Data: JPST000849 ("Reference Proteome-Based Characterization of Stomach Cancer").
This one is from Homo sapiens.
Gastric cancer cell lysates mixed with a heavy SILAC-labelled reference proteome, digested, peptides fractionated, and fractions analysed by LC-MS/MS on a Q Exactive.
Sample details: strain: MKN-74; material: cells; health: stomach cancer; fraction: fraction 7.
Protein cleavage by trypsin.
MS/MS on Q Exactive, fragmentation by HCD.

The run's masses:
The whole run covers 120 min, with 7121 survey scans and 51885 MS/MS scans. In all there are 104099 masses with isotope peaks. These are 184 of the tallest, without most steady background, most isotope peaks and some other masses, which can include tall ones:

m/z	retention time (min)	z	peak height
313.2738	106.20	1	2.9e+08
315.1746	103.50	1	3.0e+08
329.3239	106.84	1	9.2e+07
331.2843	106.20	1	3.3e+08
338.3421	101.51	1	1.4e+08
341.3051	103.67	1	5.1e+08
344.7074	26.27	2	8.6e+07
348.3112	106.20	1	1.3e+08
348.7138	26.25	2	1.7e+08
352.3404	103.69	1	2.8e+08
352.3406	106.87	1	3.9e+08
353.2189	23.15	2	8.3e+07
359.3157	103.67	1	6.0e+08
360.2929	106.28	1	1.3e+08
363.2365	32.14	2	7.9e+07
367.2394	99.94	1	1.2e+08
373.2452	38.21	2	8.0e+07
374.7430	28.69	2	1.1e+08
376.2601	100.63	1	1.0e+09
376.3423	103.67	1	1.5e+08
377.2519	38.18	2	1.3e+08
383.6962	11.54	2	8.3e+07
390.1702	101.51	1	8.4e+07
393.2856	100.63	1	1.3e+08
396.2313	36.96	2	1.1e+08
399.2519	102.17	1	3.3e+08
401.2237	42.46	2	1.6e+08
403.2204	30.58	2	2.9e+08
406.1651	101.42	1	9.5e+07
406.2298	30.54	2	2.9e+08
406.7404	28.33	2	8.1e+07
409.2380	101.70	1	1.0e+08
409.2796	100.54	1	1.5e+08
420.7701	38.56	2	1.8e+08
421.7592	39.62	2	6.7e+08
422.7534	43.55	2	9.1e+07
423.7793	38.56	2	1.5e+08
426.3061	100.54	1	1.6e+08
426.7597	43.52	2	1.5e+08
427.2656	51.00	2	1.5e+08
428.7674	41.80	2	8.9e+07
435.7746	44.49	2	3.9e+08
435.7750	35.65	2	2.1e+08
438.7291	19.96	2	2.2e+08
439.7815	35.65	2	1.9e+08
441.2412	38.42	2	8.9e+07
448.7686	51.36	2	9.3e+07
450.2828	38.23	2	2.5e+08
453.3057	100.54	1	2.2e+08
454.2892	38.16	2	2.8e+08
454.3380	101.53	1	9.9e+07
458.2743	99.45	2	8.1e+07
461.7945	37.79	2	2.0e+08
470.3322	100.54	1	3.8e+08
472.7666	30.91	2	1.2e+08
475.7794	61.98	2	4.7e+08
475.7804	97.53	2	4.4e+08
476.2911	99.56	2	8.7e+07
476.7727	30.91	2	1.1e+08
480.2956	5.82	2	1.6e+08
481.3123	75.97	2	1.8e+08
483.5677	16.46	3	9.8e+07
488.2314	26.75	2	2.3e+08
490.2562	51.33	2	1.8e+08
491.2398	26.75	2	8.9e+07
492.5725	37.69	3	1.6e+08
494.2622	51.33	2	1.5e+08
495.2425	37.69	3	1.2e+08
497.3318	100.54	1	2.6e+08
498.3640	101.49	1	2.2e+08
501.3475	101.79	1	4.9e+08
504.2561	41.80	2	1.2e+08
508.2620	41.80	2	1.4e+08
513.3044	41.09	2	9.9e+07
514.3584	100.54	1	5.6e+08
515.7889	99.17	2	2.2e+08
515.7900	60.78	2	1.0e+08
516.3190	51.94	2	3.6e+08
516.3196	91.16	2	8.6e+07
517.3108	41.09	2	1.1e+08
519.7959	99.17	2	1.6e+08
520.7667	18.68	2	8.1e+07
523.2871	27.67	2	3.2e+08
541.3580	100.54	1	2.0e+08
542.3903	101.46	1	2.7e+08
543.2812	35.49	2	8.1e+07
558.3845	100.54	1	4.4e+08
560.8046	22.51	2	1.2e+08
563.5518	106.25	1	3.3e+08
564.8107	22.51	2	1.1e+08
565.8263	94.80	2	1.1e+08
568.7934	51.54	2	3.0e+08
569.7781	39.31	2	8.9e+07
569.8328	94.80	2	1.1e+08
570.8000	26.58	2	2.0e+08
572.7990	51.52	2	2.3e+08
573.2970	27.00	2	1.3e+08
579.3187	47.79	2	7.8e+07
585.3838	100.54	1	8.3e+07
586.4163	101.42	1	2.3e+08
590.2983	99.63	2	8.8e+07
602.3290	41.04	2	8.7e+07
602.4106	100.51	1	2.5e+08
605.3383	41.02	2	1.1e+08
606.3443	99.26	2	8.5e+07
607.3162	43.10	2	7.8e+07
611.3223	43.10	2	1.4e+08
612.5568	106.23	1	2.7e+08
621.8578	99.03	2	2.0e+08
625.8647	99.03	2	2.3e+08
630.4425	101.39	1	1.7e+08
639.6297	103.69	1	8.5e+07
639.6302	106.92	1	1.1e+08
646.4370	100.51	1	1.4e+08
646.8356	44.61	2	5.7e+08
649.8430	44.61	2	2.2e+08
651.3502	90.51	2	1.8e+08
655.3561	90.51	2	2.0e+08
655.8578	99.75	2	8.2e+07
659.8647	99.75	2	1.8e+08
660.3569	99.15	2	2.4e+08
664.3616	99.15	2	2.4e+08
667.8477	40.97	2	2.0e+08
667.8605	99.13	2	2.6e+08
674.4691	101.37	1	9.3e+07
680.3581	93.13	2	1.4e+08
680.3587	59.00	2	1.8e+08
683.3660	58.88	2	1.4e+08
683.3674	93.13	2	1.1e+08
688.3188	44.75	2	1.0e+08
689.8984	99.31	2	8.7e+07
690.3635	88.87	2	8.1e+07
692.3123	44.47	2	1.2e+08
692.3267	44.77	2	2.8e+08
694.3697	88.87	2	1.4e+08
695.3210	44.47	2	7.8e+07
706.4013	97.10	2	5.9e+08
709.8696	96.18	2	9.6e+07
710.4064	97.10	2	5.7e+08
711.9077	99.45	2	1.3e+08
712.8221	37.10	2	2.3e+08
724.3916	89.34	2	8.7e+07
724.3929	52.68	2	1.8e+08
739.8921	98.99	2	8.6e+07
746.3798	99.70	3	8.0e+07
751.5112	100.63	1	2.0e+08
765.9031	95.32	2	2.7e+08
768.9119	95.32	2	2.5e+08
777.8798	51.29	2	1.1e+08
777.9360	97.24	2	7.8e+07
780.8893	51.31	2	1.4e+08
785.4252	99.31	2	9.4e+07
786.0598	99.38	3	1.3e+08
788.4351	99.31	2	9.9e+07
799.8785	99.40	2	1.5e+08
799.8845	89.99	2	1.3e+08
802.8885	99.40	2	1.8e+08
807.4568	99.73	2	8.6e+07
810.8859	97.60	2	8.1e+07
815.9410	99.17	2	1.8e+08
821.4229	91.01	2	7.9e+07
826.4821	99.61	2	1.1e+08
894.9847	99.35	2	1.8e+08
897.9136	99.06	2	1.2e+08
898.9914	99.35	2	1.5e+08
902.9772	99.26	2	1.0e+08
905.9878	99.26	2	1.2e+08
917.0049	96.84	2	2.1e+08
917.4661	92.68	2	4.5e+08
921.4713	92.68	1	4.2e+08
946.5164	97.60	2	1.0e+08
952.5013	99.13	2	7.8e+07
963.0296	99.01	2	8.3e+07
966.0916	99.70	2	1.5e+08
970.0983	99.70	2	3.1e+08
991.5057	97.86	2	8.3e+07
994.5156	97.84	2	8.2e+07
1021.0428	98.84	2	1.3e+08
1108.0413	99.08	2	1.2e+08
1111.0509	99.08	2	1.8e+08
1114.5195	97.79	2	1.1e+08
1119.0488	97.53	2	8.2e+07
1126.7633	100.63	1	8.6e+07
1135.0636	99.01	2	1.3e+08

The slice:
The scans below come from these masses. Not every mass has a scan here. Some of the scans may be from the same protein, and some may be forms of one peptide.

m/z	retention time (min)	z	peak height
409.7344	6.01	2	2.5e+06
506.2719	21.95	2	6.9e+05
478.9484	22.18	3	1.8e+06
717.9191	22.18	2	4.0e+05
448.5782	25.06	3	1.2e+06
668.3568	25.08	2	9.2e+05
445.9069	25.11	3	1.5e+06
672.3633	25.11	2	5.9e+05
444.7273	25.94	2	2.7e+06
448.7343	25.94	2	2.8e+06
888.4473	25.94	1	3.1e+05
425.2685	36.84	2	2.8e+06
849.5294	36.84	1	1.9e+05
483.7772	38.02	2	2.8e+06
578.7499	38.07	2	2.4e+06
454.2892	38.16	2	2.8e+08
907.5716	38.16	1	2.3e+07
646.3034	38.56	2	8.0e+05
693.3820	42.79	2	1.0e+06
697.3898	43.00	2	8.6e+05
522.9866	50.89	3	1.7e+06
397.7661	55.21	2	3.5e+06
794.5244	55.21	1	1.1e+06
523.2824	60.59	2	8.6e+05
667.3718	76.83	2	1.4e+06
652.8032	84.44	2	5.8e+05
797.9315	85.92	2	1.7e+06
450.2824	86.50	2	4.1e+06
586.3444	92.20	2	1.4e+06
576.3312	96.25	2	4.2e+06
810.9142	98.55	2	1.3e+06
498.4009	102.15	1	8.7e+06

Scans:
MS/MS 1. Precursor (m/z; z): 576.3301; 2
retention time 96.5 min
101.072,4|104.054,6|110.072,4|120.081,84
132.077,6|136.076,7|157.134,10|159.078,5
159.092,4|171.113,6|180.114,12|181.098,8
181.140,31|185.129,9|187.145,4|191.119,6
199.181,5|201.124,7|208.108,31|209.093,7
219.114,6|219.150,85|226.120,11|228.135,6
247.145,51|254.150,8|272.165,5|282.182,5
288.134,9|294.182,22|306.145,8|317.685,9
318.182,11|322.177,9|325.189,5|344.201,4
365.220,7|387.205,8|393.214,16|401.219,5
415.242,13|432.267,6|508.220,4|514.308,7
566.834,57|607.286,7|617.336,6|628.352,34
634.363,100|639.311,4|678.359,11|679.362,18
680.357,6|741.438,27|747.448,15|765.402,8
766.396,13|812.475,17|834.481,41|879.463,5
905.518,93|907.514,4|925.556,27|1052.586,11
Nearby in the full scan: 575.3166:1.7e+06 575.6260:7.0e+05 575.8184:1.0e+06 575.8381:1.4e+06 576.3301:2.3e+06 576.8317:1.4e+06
Assignments: 181.14 -> y1; 634.36 -> y5; 317.69 -> y5^2; 747.45 -> y6; 834.48 -> y7; 905.52 -> y8; 1052.59 -> y9; 247.15 -> b2; 318.18 -> b3; 617.34 -> y5-17; 365.22 -> y6-18^2; 387.21 -> b4-18; 219.15 -> a2; 159.08 -> int. AS; 191.12 -> int. FA-28; 201.12 -> int. SL; 219.11 -> int. FA; 226.12 -> int. PQ; 228.14 -> int. QV; 288.13 -> int. FAS-18; 306.15 -> int. FAS; 325.19 -> int. PQV; 101.07 -> immonium Q; 120.08 -> immonium F
Peptide: VFASLPQVER(+6.02) 0.99
Source protein: WD repeat-containing protein 1 (WDR1, O75083)

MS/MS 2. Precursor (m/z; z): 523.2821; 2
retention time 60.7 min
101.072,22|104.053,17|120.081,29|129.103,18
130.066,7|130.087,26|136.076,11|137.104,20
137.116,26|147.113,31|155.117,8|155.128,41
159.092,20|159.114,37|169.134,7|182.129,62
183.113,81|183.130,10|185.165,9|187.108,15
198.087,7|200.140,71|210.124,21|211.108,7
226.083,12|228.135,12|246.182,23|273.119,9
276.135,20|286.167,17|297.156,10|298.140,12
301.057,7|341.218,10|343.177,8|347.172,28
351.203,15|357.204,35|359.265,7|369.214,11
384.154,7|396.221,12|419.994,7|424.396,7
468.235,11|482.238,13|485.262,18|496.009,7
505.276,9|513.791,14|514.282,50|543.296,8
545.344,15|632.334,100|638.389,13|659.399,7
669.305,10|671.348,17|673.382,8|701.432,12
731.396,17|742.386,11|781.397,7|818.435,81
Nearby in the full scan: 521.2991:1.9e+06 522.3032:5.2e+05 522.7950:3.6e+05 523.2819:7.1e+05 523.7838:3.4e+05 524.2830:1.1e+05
Assignments: 155.13 -> y1; 286.17 -> y2; 357.20 -> y3; 485.26 -> y4; 632.33 -> y5; 731.40 -> y6; 818.44 -> y7; 228.14 -> b2; 137.12 -> y1-18; 468.24 -> y4-17; 210.12 -> b2-18; 211.11 -> b2-17; 297.16 -> b3-18; 298.14 -> b3-17; 396.22 -> b4-18; 543.30 -> b5-18; 671.35 -> b6-18; 742.39 -> b7-18; 101.07 -> a1; 200.14 -> a2; 514.28 -> parent-18^2; 159.11 -> int. VS-28; 187.11 -> int. VS; 276.14 -> int. FQ; 347.17 -> int. FQA; 104.05 -> immonium M; 120.08 -> immonium F
Peptide: QVSVFQAMK(+8.01) 0.99
Source protein: Epiplakin (EPPK1, P58107)

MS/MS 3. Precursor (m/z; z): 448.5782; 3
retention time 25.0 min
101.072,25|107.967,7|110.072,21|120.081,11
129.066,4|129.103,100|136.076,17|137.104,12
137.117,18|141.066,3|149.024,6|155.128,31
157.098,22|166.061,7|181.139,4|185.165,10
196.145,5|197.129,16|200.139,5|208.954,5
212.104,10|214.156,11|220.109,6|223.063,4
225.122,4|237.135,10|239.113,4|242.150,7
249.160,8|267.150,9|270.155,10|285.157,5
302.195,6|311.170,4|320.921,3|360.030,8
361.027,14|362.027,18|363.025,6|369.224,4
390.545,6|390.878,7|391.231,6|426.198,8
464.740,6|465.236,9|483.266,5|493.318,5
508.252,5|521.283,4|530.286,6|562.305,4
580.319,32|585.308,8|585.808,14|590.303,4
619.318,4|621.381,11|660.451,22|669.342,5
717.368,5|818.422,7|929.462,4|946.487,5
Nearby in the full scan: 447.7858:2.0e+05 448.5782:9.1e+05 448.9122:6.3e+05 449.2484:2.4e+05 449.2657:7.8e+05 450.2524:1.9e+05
Assignments: 155.13 -> y1; 270.16 -> y2; 369.22 -> y3; 483.27 -> y4; 580.32 -> y5; 818.42 -> y7; 946.49 -> y8; 530.29 -> y9^2; 157.10 -> b2; 285.16 -> b3; 137.12 -> y1-18; 562.31 -> y5-18; 929.46 -> y8-17; 464.74 -> y8-18^2; 465.24 -> y8-17^2; 521.28 -> y9-18^2; 585.31 -> y10-18^2; 585.81 -> y10-17^2; 267.15 -> b3-18; 129.10 -> a2; 212.10 -> int. PN; 214.16 -> int. QL-28; 239.11 -> int. TH; 242.15 -> int. QL; 311.17 -> int. PNV; 426.20 -> int. PNVD; 101.07 -> immonium Q; 110.07 -> immonium H
Peptide: GVQLQTHPNVDK(+8.01) 0.99
Source protein: Coatomer subunit delta (ARCN1, P48444)

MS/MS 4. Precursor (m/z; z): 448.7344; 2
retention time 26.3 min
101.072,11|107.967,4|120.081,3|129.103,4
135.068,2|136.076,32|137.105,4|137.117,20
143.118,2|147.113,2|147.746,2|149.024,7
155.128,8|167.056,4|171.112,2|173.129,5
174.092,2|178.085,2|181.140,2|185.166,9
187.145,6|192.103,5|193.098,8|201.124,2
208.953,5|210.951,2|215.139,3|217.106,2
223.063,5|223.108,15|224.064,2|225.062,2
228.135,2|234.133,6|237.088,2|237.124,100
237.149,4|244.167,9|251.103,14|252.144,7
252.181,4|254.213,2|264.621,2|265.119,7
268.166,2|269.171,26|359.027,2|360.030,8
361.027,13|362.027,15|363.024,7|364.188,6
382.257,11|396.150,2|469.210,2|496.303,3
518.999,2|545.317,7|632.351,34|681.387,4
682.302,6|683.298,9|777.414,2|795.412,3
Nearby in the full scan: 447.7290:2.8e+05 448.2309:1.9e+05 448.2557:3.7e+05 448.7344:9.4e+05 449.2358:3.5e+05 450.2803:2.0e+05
Assignments: 155.13 -> y1; 269.17 -> y2; 382.26 -> y3; 545.32 -> y4; 632.35 -> y5; 795.41 -> y6; 265.12 -> b2; 137.12 -> y1-18; 252.14 -> y2-17; 777.41 -> y6-18; 237.12 -> a2; 223.11 -> int. YS-28; 228.14 -> int. LN; 251.10 -> int. YS; 364.19 -> int. SYL; 136.08 -> immonium Y
Peptide: TYSYLNK(+8.01) 0.99
Source protein: NPC intracellular cholesterol transporter 2 (NPC2, P61916)

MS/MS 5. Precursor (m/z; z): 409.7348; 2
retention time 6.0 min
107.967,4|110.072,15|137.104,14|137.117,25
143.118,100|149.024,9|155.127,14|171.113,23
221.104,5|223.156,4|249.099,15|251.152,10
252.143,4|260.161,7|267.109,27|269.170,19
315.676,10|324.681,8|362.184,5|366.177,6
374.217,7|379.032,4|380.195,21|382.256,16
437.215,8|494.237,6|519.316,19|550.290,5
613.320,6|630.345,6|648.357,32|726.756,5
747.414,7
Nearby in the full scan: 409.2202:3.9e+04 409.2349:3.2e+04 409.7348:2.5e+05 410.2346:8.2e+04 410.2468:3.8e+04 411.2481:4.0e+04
Assignments: 155.13 -> y1; 269.17 -> y2; 382.26 -> y3; 519.32 -> y4; 260.16 -> y4^2; 648.36 -> y5; 324.68 -> y5^2; 374.22 -> y6^2; 171.11 -> b2; 437.22 -> b4; 137.12 -> y1-18; 252.14 -> y2-17; 630.35 -> y5-18; 315.68 -> y5-18^2; 143.12 -> a2; 223.16 -> int. HI-28; 249.10 -> int. EH-18; 251.15 -> int. HI; 267.11 -> int. EH; 362.18 -> int. EHI-18; 366.18 -> int. VEH; 380.20 -> int. EHI; 494.24 -> int. EHIN; 110.07 -> immonium H
Peptide: AVEHINK(+8.01) 0.99
Source protein: Alpha-enolase (ENO1, P06733)

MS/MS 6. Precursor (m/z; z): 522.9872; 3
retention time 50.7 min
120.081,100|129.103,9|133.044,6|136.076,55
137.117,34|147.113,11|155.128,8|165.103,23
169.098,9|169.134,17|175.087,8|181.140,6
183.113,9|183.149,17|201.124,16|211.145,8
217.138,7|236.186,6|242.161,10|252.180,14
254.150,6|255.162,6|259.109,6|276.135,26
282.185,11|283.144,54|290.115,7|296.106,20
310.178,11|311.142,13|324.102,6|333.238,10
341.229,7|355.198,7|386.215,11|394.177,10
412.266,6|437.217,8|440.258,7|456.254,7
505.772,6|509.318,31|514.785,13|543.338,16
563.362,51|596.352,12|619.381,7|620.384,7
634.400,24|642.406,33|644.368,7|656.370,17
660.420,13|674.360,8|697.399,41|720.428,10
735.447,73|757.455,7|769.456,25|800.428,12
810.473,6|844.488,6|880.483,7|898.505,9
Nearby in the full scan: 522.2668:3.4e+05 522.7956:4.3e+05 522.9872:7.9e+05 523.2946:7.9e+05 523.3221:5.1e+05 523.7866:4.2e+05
Assignments: 155.13 -> y1; 242.16 -> y2; 341.23 -> y3; 412.27 -> y4; 509.32 -> y5; 255.16 -> y5^2; 596.35 -> y6; 697.40 -> y7; 810.47 -> y8; 620.38 -> y12^2; 660.42 -> b6; 137.12 -> y1-18; 310.18 -> b3-18; 543.34 -> b5-18; 642.41 -> b6-18; 201.12 -> a2; 333.24 -> int. VK(+8.01)P; 355.20 -> int. SPAV
Peptide: EVVK(+8.01)PVPITSPAVSK(+8.01) 0.99
Source protein: PDZ and LIM domain protein 5 (PDLIM5, Q96HC4)

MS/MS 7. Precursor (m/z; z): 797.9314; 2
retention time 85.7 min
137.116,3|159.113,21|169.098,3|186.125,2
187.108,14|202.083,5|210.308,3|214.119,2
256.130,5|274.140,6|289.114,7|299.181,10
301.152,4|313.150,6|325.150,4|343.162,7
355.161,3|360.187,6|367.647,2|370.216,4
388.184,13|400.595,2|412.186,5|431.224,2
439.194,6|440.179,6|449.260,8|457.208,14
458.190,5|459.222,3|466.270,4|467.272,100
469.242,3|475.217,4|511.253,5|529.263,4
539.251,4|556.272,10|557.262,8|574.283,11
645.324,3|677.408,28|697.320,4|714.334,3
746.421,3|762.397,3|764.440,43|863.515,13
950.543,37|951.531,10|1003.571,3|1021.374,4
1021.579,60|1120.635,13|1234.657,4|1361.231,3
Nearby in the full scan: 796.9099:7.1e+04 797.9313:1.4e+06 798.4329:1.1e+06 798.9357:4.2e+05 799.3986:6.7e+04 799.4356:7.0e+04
Assignments: 299.18 -> y3; 370.22 -> y4; 467.27 -> y5; 677.41 -> y7; 764.44 -> y8; 863.52 -> y9; 950.54 -> y10; 1021.58 -> y11; 1120.64 -> y12; 187.11 -> b2; 274.14 -> b3; 475.22 -> b5; 574.28 -> b6; 645.32 -> b7; 137.12 -> y1-18; 449.26 -> y5-18; 1003.57 -> y11-18; 169.10 -> b2-18; 256.13 -> b3-18; 343.16 -> b4-18; 457.21 -> b5-18; 458.19 -> b5-17; 556.27 -> b6-18; 557.26 -> b6-17; 159.11 -> a2; 186.13 -> int. NV-28; 202.08 -> int. SN; 214.12 -> int. NV; 289.11 -> int. SSN; 301.15 -> int. SNV; 313.15 -> int. PAGS; 388.18 -> int. VSSN
Peptide: SVSSNVASVSPIPAGSK(+8.01) 0.99
Source protein: Cytoplasmic dynein 1 light intermediate chain 1 (DYNC1LI1, Q9Y6G9)

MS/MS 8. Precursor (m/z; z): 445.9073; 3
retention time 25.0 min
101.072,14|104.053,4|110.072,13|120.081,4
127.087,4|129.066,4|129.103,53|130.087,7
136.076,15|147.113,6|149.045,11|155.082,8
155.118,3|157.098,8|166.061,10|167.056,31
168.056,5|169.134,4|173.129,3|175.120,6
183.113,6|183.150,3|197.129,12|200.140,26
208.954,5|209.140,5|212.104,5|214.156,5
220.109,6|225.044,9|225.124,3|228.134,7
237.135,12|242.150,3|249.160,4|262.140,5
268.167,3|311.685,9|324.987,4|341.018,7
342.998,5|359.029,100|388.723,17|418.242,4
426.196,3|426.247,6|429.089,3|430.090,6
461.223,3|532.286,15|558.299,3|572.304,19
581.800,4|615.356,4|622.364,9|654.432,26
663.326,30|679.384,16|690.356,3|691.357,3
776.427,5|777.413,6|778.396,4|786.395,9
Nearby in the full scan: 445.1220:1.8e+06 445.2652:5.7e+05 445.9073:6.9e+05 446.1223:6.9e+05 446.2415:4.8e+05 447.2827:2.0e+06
Against scan 3, the neutral mass is about 8.01 Da lighter. The peaks in common include scan 3's b2. Shifted by that mass: scan 3's y1 to 147.11, y2 to 262.14, y5 to 572.30.
Assignments: 147.11 -> y1; 262.14 -> y2; 572.30 -> y5; 157.10 -> b2; 130.09 -> y1-17; 691.36 -> y6-18; 461.22 -> y8-17^2; 581.80 -> y10-17^2; 129.10 -> a2; 101.07 -> immonium Q; 110.07 -> immonium H
Peptide: GVQLQTHPNVDK 0.90
Source protein: Coatomer subunit delta (ARCN1, P48444)

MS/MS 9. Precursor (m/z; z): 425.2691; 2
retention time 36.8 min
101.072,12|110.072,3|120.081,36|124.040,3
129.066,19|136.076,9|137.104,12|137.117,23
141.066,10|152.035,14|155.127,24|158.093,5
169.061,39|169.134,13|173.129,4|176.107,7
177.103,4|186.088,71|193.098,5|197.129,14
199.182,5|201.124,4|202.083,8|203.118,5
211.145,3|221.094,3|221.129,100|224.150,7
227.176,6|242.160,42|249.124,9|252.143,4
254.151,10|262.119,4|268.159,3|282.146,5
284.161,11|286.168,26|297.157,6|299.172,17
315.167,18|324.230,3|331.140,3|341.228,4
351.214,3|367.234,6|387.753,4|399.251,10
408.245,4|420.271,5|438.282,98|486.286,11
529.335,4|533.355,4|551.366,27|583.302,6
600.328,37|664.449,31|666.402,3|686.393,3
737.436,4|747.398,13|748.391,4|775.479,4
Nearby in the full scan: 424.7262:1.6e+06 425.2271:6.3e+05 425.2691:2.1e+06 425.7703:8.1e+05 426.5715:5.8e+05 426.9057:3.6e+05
Assignments: 155.13 -> y1; 242.16 -> y2; 341.23 -> y3; 438.28 -> y4; 551.37 -> y5; 664.45 -> y6; 186.09 -> b2; 299.17 -> b3; 137.12 -> y1-18; 224.15 -> y2-18; 420.27 -> y4-18; 533.36 -> y5-18; 775.48 -> y7-17; 387.75 -> y7-18^2; 169.06 -> b2-17; 282.15 -> b3-17; 158.09 -> a2; 169.13 -> int. PV-28; 197.13 -> int. PV; 199.18 -> int. LL-28; 211.15 -> int. LP; 227.18 -> int. LL; 284.16 -> int. PVS; 324.23 -> int. LLP; 101.07 -> immonium Q
Peptide: GQLLPVSK(+8.01) 0.99
Source protein: Epiplakin (EPPK1, P58107)

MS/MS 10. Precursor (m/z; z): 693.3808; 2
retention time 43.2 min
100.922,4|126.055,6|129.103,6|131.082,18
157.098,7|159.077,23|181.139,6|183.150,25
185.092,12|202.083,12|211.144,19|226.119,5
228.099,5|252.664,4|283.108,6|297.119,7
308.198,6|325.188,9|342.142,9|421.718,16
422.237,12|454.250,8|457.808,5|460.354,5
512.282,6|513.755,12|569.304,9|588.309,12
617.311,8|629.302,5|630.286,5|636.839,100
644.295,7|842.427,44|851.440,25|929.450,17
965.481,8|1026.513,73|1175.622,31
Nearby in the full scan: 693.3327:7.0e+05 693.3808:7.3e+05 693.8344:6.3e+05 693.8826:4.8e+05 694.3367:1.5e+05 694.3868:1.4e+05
Assignments: 512.28 -> y5; 569.30 -> y6; 851.44 -> y9; 965.48 -> y10; 1175.62 -> y12; 588.31 -> y12^2; 636.84 -> y13^2; 211.14 -> b2; 308.20 -> b3; 129.10 -> y1-18; 183.15 -> a2; 325.19 -> int. PLN; 422.24 -> int. PPLN
Peptide: IPPLNPGQGPGPNK 0.99
Source protein: pre-mRNA 3' end processing protein WDR33 (WDR33, Q9C0J8)

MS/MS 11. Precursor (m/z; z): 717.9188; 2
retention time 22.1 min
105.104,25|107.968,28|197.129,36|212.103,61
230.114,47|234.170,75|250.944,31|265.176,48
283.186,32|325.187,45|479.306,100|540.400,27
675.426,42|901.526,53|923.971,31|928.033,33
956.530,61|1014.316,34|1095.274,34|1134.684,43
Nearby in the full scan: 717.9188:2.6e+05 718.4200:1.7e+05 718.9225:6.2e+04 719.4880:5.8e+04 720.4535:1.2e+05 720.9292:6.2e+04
Assignments: 283.19 -> y2; 479.31 -> y4; 675.43 -> y6; 901.53 -> y8; 1134.68 -> y10; 230.11 -> b3; 956.53 -> b10; 265.18 -> y2-18; 212.10 -> b3-18; 197.13 -> int. PV; 234.17 -> int. PK(+8.01); 325.19 -> int. PVQ
Peptide: ASAAPK(+8.01)PEPVPVQK(+8.01) 0.90
Source protein: PDZ and LIM domain protein 5 (PDLIM5, Q96HC4)

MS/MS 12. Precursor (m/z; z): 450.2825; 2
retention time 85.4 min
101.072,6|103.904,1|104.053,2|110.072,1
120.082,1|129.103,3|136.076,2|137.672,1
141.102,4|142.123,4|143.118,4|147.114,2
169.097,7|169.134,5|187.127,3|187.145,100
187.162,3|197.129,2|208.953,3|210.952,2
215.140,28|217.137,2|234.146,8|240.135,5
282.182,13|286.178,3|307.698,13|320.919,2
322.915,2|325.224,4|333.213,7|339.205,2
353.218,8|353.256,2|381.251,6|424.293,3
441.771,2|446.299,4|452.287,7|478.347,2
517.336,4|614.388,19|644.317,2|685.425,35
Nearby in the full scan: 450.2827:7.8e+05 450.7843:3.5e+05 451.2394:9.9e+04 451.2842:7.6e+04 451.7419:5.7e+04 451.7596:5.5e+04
Assignments: 147.11 -> y1; 234.15 -> y2; 333.21 -> y3; 446.30 -> y4; 517.34 -> y5; 614.39 -> y6; 307.70 -> y6^2; 685.43 -> y7; 215.14 -> b2; 286.18 -> b3; 129.10 -> y1-18; 197.13 -> b2-18; 187.15 -> a2; 441.77 -> parent-17^2; 141.10 -> int. AP-28; 169.10 -> int. AP; 240.14 -> int. APA; 282.18 -> int. IAP; 353.22 -> int. IAPA; 381.25 -> int. PALV
Peptide: TIAPALVSK 0.99
Source protein: Alpha-enolase (ENO1, P06733)

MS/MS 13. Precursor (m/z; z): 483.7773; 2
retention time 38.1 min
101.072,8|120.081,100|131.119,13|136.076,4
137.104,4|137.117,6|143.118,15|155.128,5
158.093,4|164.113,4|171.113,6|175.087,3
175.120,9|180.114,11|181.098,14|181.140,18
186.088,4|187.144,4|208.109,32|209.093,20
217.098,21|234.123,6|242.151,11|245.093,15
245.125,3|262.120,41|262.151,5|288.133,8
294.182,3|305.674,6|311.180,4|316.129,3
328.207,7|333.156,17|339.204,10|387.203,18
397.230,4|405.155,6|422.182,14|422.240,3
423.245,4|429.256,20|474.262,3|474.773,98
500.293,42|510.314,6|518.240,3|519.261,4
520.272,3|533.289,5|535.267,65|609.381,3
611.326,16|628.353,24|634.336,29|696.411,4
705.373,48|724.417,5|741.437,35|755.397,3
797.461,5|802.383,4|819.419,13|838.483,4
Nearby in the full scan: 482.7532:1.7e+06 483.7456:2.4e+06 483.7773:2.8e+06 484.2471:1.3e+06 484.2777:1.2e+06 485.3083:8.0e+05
Assignments: 181.14 -> y1; 328.21 -> y2; 429.26 -> y3; 500.29 -> y4; 628.35 -> y5; 741.44 -> y6; 838.48 -> y7; 339.20 -> b3; 164.11 -> y1-17; 311.18 -> y2-17; 611.33 -> y5-17; 305.67 -> y5-18^2; 724.42 -> y6-17; 208.11 -> b2-18; 209.09 -> b2-17; 101.07 -> a1; 474.77 -> parent-18^2; 242.15 -> int. LQ; 120.08 -> immonium F
Peptide: QPLQATFR(+6.02) 0.99
Source protein: Epiplakin (EPPK1, P58107)

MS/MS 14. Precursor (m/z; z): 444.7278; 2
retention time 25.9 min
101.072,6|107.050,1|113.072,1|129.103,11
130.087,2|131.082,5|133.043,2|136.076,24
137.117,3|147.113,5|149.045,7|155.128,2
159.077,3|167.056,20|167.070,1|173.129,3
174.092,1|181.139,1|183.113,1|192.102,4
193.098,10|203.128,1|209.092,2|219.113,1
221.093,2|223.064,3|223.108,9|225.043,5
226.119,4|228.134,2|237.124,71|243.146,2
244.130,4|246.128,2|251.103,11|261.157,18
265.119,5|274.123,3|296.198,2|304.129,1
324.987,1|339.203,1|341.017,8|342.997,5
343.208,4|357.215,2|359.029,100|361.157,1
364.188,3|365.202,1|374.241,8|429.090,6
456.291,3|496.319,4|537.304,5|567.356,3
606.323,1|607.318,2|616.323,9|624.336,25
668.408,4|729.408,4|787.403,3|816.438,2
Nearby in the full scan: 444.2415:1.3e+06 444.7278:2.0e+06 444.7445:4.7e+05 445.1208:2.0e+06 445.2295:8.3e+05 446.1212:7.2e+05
Compared with scan 4, this peptide measures about 8.01 Da lighter. The peaks in common include scan 4's b2. Shifted by that mass: that scan's y1 to 147.11, y2 to 261.16, y3 to 374.24, y4 to 537.30, y5 to 624.34.
Assignments: 147.11 -> y1; 261.16 -> y2; 374.24 -> y3; 537.30 -> y4; 624.34 -> y5; 787.40 -> y6; 265.12 -> b2; 129.10 -> y1-18; 130.09 -> y1-17; 243.15 -> y2-18; 244.13 -> y2-17; 357.22 -> y3-17; 606.32 -> y5-18; 237.12 -> a2; 364.19 -> int. SYL; 136.08 -> immonium Y
Peptide: TYSYLNK 0.99
Source protein: NPC intracellular cholesterol transporter 2 (NPC2, P61916)

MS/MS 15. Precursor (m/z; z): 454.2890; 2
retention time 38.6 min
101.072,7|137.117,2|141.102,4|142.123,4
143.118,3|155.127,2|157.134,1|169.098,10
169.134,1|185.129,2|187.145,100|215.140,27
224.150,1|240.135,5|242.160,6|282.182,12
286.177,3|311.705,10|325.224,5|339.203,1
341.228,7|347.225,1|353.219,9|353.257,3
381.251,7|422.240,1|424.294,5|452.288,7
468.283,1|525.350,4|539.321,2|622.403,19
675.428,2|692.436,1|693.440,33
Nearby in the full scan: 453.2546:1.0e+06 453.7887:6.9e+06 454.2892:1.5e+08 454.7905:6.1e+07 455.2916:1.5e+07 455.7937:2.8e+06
Compared with scan 12, this peptide measures about 8.01 Da heavier. Shared peaks include that scan's b2 and b3. Moved by the same mass: scan 12's y1 to 155.13, y2 to 242.16, y3 to 341.23, y5 to 525.35, y6 to 622.40.
Assignments: 155.13 -> y1; 242.16 -> y2; 341.23 -> y3; 525.35 -> y5; 622.40 -> y6; 311.71 -> y6^2; 693.44 -> y7; 347.23 -> y7^2; 215.14 -> b2; 286.18 -> b3; 137.12 -> y1-18; 224.15 -> y2-18; 675.43 -> y7-18; 187.15 -> a2; 141.10 -> int. AP-28; 157.13 -> int. IA-28; 169.10 -> int. AP; 185.13 -> int. IA; 240.14 -> int. APA; 282.18 -> int. IAP; 353.22 -> int. IAPA; 381.25 -> int. PALV; 468.28 -> int. PALVS
Peptide: TIAPALVSK(+8.01) 0.99
Source protein: Alpha-enolase (ENO1, P06733)

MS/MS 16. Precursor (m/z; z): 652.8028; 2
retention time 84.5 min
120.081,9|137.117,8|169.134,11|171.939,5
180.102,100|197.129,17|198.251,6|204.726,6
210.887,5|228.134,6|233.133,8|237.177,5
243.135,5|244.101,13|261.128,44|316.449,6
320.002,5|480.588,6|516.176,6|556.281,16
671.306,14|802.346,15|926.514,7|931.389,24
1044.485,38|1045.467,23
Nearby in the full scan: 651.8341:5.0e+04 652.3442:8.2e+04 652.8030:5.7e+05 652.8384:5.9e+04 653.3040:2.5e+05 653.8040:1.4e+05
Assignments: 556.28 -> y5; 671.31 -> y6; 802.35 -> y7; 931.39 -> y8; 261.13 -> b2; 137.12 -> y1-18; 197.13 -> b2-64; 233.13 -> a2
Peptide: LM(+15.99)IEMDGTENK(+8.01) 0.99
Source protein: Alpha-enolase (ENO1, P06733)

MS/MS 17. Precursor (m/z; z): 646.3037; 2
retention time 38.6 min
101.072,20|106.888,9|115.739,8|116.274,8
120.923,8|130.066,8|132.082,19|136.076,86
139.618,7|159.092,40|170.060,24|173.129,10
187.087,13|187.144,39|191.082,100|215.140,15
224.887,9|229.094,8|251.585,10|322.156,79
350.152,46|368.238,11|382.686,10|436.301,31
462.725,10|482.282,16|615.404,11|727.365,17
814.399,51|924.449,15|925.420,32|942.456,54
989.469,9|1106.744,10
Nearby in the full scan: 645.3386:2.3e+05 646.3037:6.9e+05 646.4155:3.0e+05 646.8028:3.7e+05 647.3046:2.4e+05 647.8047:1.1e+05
Assignments: 368.24 -> y3; 482.28 -> y4; 727.37 -> y6; 814.40 -> y7; 942.46 -> y8; 350.15 -> b2; 924.45 -> y8-18; 462.73 -> y8-18^2; 322.16 -> a2; 229.09 -> int. NN; 101.07 -> immonium Q; 136.08 -> immonium Y; 159.09 -> immonium W
Peptide: YWQSNMNNVK(+8.01) 0.99
Source protein: pre-mRNA 3' end processing protein WDR33 (WDR33, Q9C0J8)

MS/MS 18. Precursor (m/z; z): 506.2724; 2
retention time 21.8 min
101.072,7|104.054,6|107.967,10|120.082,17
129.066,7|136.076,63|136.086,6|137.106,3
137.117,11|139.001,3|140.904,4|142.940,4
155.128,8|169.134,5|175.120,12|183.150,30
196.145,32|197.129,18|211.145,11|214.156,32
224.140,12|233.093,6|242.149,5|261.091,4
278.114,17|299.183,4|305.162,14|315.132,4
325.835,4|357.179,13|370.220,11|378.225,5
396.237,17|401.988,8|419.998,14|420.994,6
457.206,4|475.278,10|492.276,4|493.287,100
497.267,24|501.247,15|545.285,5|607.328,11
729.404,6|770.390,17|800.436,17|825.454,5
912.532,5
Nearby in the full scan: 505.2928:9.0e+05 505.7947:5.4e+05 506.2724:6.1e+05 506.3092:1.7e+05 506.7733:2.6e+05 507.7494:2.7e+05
Assignments: 155.13 -> y1; 299.18 -> y3; 396.24 -> y4; 493.29 -> y5; 607.33 -> y6; 770.39 -> y7; 242.15 -> b2; 137.12 -> y1-18; 378.23 -> y4-18; 475.28 -> y5-18; 224.14 -> b2-18; 501.25 -> b4-18; 101.07 -> a1; 214.16 -> a2; 497.27 -> parent-18^2; 278.11 -> int. YN; 136.08 -> immonium Y
Peptide: QIYNPPSGK(+8.01) 0.99
Source protein: Apoptosis inhibitor 5 (API5, Q9BZZ5)

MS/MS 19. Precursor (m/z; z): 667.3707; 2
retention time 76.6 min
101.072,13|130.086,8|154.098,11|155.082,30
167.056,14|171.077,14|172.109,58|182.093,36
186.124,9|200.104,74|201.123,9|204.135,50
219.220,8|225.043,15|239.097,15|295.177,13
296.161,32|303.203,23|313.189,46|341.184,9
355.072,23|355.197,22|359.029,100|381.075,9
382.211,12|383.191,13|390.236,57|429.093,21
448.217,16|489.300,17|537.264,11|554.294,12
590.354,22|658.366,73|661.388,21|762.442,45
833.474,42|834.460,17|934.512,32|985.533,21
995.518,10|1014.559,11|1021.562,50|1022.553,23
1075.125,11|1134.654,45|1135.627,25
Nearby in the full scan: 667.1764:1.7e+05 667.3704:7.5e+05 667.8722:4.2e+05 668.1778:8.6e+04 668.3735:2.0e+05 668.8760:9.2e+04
Assignments: 204.14 -> y2; 303.20 -> y3; 390.24 -> y4; 489.30 -> y5; 590.35 -> y6; 661.39 -> y7; 762.44 -> y8; 833.47 -> y9; 934.51 -> y10; 1021.56 -> y11; 1134.65 -> y12; 200.10 -> b2; 313.19 -> b3; 130.09 -> y1-17; 186.12 -> y2-18; 182.09 -> b2-18; 295.18 -> b3-18; 296.16 -> b3-17; 382.21 -> b4-18; 383.19 -> b4-17; 554.29 -> b6-18; 101.07 -> a1; 172.11 -> a2; 658.37 -> parent-18^2; 201.12 -> int. LS
Peptide: QALSTATATVSVGK 0.99
Source protein: Epiplakin (EPPK1, P58107)

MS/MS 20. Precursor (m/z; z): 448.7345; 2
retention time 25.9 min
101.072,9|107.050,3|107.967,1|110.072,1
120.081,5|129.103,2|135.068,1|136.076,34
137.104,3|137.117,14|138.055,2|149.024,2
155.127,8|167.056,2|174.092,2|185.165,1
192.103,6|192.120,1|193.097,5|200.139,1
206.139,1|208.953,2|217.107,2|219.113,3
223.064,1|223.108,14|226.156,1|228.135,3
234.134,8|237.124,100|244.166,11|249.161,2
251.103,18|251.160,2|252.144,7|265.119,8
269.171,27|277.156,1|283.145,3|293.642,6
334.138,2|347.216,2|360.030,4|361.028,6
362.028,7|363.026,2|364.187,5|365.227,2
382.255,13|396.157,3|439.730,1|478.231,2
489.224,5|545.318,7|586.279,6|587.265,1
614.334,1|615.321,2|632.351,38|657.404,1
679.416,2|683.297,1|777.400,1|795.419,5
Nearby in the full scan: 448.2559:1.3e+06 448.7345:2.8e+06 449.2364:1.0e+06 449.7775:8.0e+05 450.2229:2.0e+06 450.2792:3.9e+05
The same precursor as scan 4 and at about the same time. Shared peaks include that scan's b2, y1, y2, y3, y4, y5 and y6.
Assignments: 155.13 -> y1; 269.17 -> y2; 382.26 -> y3; 545.32 -> y4; 632.35 -> y5; 795.42 -> y6; 265.12 -> b2; 137.12 -> y1-18; 251.16 -> y2-18; 252.14 -> y2-17; 365.23 -> y3-17; 615.32 -> y5-17; 777.40 -> y6-18; 334.14 -> b3-18; 237.12 -> a2; 439.73 -> parent-18^2; 200.14 -> int. LN-28; 223.11 -> int. YS-28; 228.14 -> int. LN; 249.16 -> int. YL-28; 251.10 -> int. YS; 277.16 -> int. YL; 364.19 -> int. SYL; 478.23 -> int. SYLN; 136.08 -> immonium Y
Peptide: TYSYLNK(+8.01) 0.99
Source protein: NPC intracellular cholesterol transporter 2 (NPC2, P61916)

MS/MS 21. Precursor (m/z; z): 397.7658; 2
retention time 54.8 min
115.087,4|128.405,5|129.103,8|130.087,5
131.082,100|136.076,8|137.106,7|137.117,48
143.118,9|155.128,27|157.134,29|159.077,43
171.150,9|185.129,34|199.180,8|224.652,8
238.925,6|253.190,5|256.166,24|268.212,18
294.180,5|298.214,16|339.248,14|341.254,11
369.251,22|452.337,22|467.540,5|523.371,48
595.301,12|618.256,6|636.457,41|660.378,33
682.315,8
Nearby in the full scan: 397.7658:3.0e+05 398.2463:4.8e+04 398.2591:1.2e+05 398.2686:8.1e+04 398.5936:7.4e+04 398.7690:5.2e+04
Assignments: 155.13 -> y1; 268.21 -> y2; 339.25 -> y3; 452.34 -> y4; 523.37 -> y5; 636.46 -> y6; 159.08 -> b2; 137.12 -> y1-18; 131.08 -> a2; 157.13 -> int. AL-28; 185.13 -> int. AL; 256.17 -> int. ALA; 298.21 -> int. LAL; 369.25 -> int. ALAL
Peptide: SALALAIK(+8.01) 0.99
Source protein: Proteasome subunit alpha type-4 (PSMA4, P25789)

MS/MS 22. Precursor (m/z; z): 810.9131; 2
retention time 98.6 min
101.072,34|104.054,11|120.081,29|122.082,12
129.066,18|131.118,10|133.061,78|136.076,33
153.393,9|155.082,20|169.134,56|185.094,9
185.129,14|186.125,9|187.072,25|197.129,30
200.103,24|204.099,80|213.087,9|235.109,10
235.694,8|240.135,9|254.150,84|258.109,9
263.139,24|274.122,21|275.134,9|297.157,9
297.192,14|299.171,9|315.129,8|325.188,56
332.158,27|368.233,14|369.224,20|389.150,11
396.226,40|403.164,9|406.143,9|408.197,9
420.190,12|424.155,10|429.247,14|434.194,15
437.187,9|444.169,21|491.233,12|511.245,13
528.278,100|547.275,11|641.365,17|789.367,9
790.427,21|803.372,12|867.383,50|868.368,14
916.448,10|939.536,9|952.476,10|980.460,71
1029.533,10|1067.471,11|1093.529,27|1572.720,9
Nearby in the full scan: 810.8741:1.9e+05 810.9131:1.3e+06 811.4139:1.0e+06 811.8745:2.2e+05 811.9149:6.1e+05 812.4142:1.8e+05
Assignments: 133.06 -> y1; 204.10 -> y2; 275.13 -> y3; 332.16 -> y4; 528.28 -> y6; 641.37 -> y7; 185.13 -> b2; 867.38 -> b7; 980.46 -> b8; 187.07 -> y2-17; 258.11 -> y3-17; 315.13 -> y4-17; 803.37 -> b7-64; 129.07 -> int. GA; 169.13 -> int. PV-28; 197.13 -> int. PV; 200.10 -> int. GAA; 254.15 -> int. PVG; 299.17 -> int. VGAA; 325.19 -> int. PVGA; 389.15 -> int. MQE; 396.23 -> int. PVGAA; 406.14 -> int. EFM(+15.99)-18; 408.20 -> int. FM(+15.99)I; 424.16 -> int. EFM(+15.99); 101.07 -> immonium Q; 104.05 -> immonium M; 120.08 -> immonium F
Peptide: LAMQEFM(+15.99)ILPVGAAN 0.65 / LAM(+15.99)QEFMILPVGAAN 0.30
Source protein: Alpha-enolase (ENO1, P06733)

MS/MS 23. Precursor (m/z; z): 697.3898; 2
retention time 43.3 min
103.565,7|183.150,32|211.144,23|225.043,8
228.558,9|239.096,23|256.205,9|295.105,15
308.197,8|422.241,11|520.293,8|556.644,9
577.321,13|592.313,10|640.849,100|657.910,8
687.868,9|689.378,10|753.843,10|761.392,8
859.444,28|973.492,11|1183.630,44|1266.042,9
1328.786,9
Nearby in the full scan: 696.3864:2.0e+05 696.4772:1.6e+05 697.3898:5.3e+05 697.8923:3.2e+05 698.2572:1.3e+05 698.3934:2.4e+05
Compared with scan 10, this peptide measures about 8.02 Da heavier. Shared peaks include scan 10's b2 and b3. Moved by the same mass: that scan's y5 to 520.29, y6 to 577.32, y9 to 859.44, y10 to 973.49, y12 to 1183.63.
Assignments: 520.29 -> y5; 577.32 -> y6; 859.44 -> y9; 973.49 -> y10; 1183.63 -> y12; 592.31 -> y12^2; 640.85 -> y13^2; 211.14 -> b2; 308.20 -> b3; 183.15 -> a2; 422.24 -> int. PPLN
Peptide: IPPLNPGQGPGPNK(+8.01) 0.99
Source protein: pre-mRNA 3' end processing protein WDR33 (WDR33, Q9C0J8)

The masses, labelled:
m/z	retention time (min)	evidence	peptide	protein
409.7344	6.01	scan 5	AVEHINK(+8.01)	ENO1
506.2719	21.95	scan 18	QIYNPPSGK(+8.01)	API5
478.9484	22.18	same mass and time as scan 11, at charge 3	ASAAPK(+8.01)PEPVPVQK(+8.01)	PDLIM5
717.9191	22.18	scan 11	ASAAPK(+8.01)PEPVPVQK(+8.01)	PDLIM5
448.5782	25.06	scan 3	GVQLQTHPNVDK(+8.01)	ARCN1
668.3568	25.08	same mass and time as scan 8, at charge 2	GVQLQTHPNVDK	ARCN1
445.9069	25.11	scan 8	GVQLQTHPNVDK	ARCN1
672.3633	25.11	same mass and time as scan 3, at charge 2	GVQLQTHPNVDK(+8.01)	ARCN1
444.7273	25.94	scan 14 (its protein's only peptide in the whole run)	TYSYLNK	NPC2 (rests on one peptide)
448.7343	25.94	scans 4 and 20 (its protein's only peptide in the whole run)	TYSYLNK(+8.01)	NPC2 (rests on one peptide)
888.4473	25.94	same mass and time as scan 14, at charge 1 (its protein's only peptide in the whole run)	TYSYLNK	NPC2 (rests on one peptide)
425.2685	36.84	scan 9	GQLLPVSK(+8.01)	EPPK1
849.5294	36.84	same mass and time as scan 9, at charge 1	GQLLPVSK(+8.01)	EPPK1
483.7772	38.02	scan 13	QPLQATFR(+6.02)	EPPK1
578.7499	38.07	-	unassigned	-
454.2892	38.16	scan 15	TIAPALVSK(+8.01)	ENO1
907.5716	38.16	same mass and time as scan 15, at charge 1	TIAPALVSK(+8.01)	ENO1
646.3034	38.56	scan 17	YWQSNMNNVK(+8.01)	WDR33
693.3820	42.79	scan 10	IPPLNPGQGPGPNK	WDR33
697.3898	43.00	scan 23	IPPLNPGQGPGPNK(+8.01)	WDR33
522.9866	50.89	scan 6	EVVK(+8.01)PVPITSPAVSK(+8.01)	PDLIM5
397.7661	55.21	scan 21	SALALAIK(+8.01)	PSMA4
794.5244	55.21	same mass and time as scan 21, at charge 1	SALALAIK(+8.01)	PSMA4
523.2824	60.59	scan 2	QVSVFQAMK(+8.01)	EPPK1
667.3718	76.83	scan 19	QALSTATATVSVGK	EPPK1
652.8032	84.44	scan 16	LM(+15.99)IEMDGTENK(+8.01)	ENO1
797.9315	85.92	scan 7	SVSSNVASVSPIPAGSK(+8.01)	DYNC1LI1
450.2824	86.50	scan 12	TIAPALVSK	ENO1
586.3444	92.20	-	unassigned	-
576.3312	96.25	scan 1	VFASLPQVER(+6.02)	WDR1
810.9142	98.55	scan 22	LAMQEFM(+15.99)ILPVGAAN (site uncertain)	ENO1
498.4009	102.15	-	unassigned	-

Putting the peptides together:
- Scans 2, 9, 13 and 19: 4 peptides of Epiplakin (EPPK1, P58107). These scans cover residues 90-97, 489-502, 1019-1027 and 1515-1522 of its 5088 residues.
- Scans 5, 12, 15, 16 and 22: 4 peptides of Alpha-enolase (ENO1, P06733). These scans cover residues 65-80, 93-103 and 163-177 of its 434 residues.
- Scans 6 and 11: 2 peptides of PDZ and LIM domain protein 5 (PDLIM5, Q96HC4). These scans cover residues 84-97 and 102-116 of its 596 residues.
- Scans 10, 17 and 23: 2 peptides of pre-mRNA 3' end processing protein WDR33 (WDR33, Q9C0J8). These scans cover residues 187-196 and 943-956 of its 1336 residues.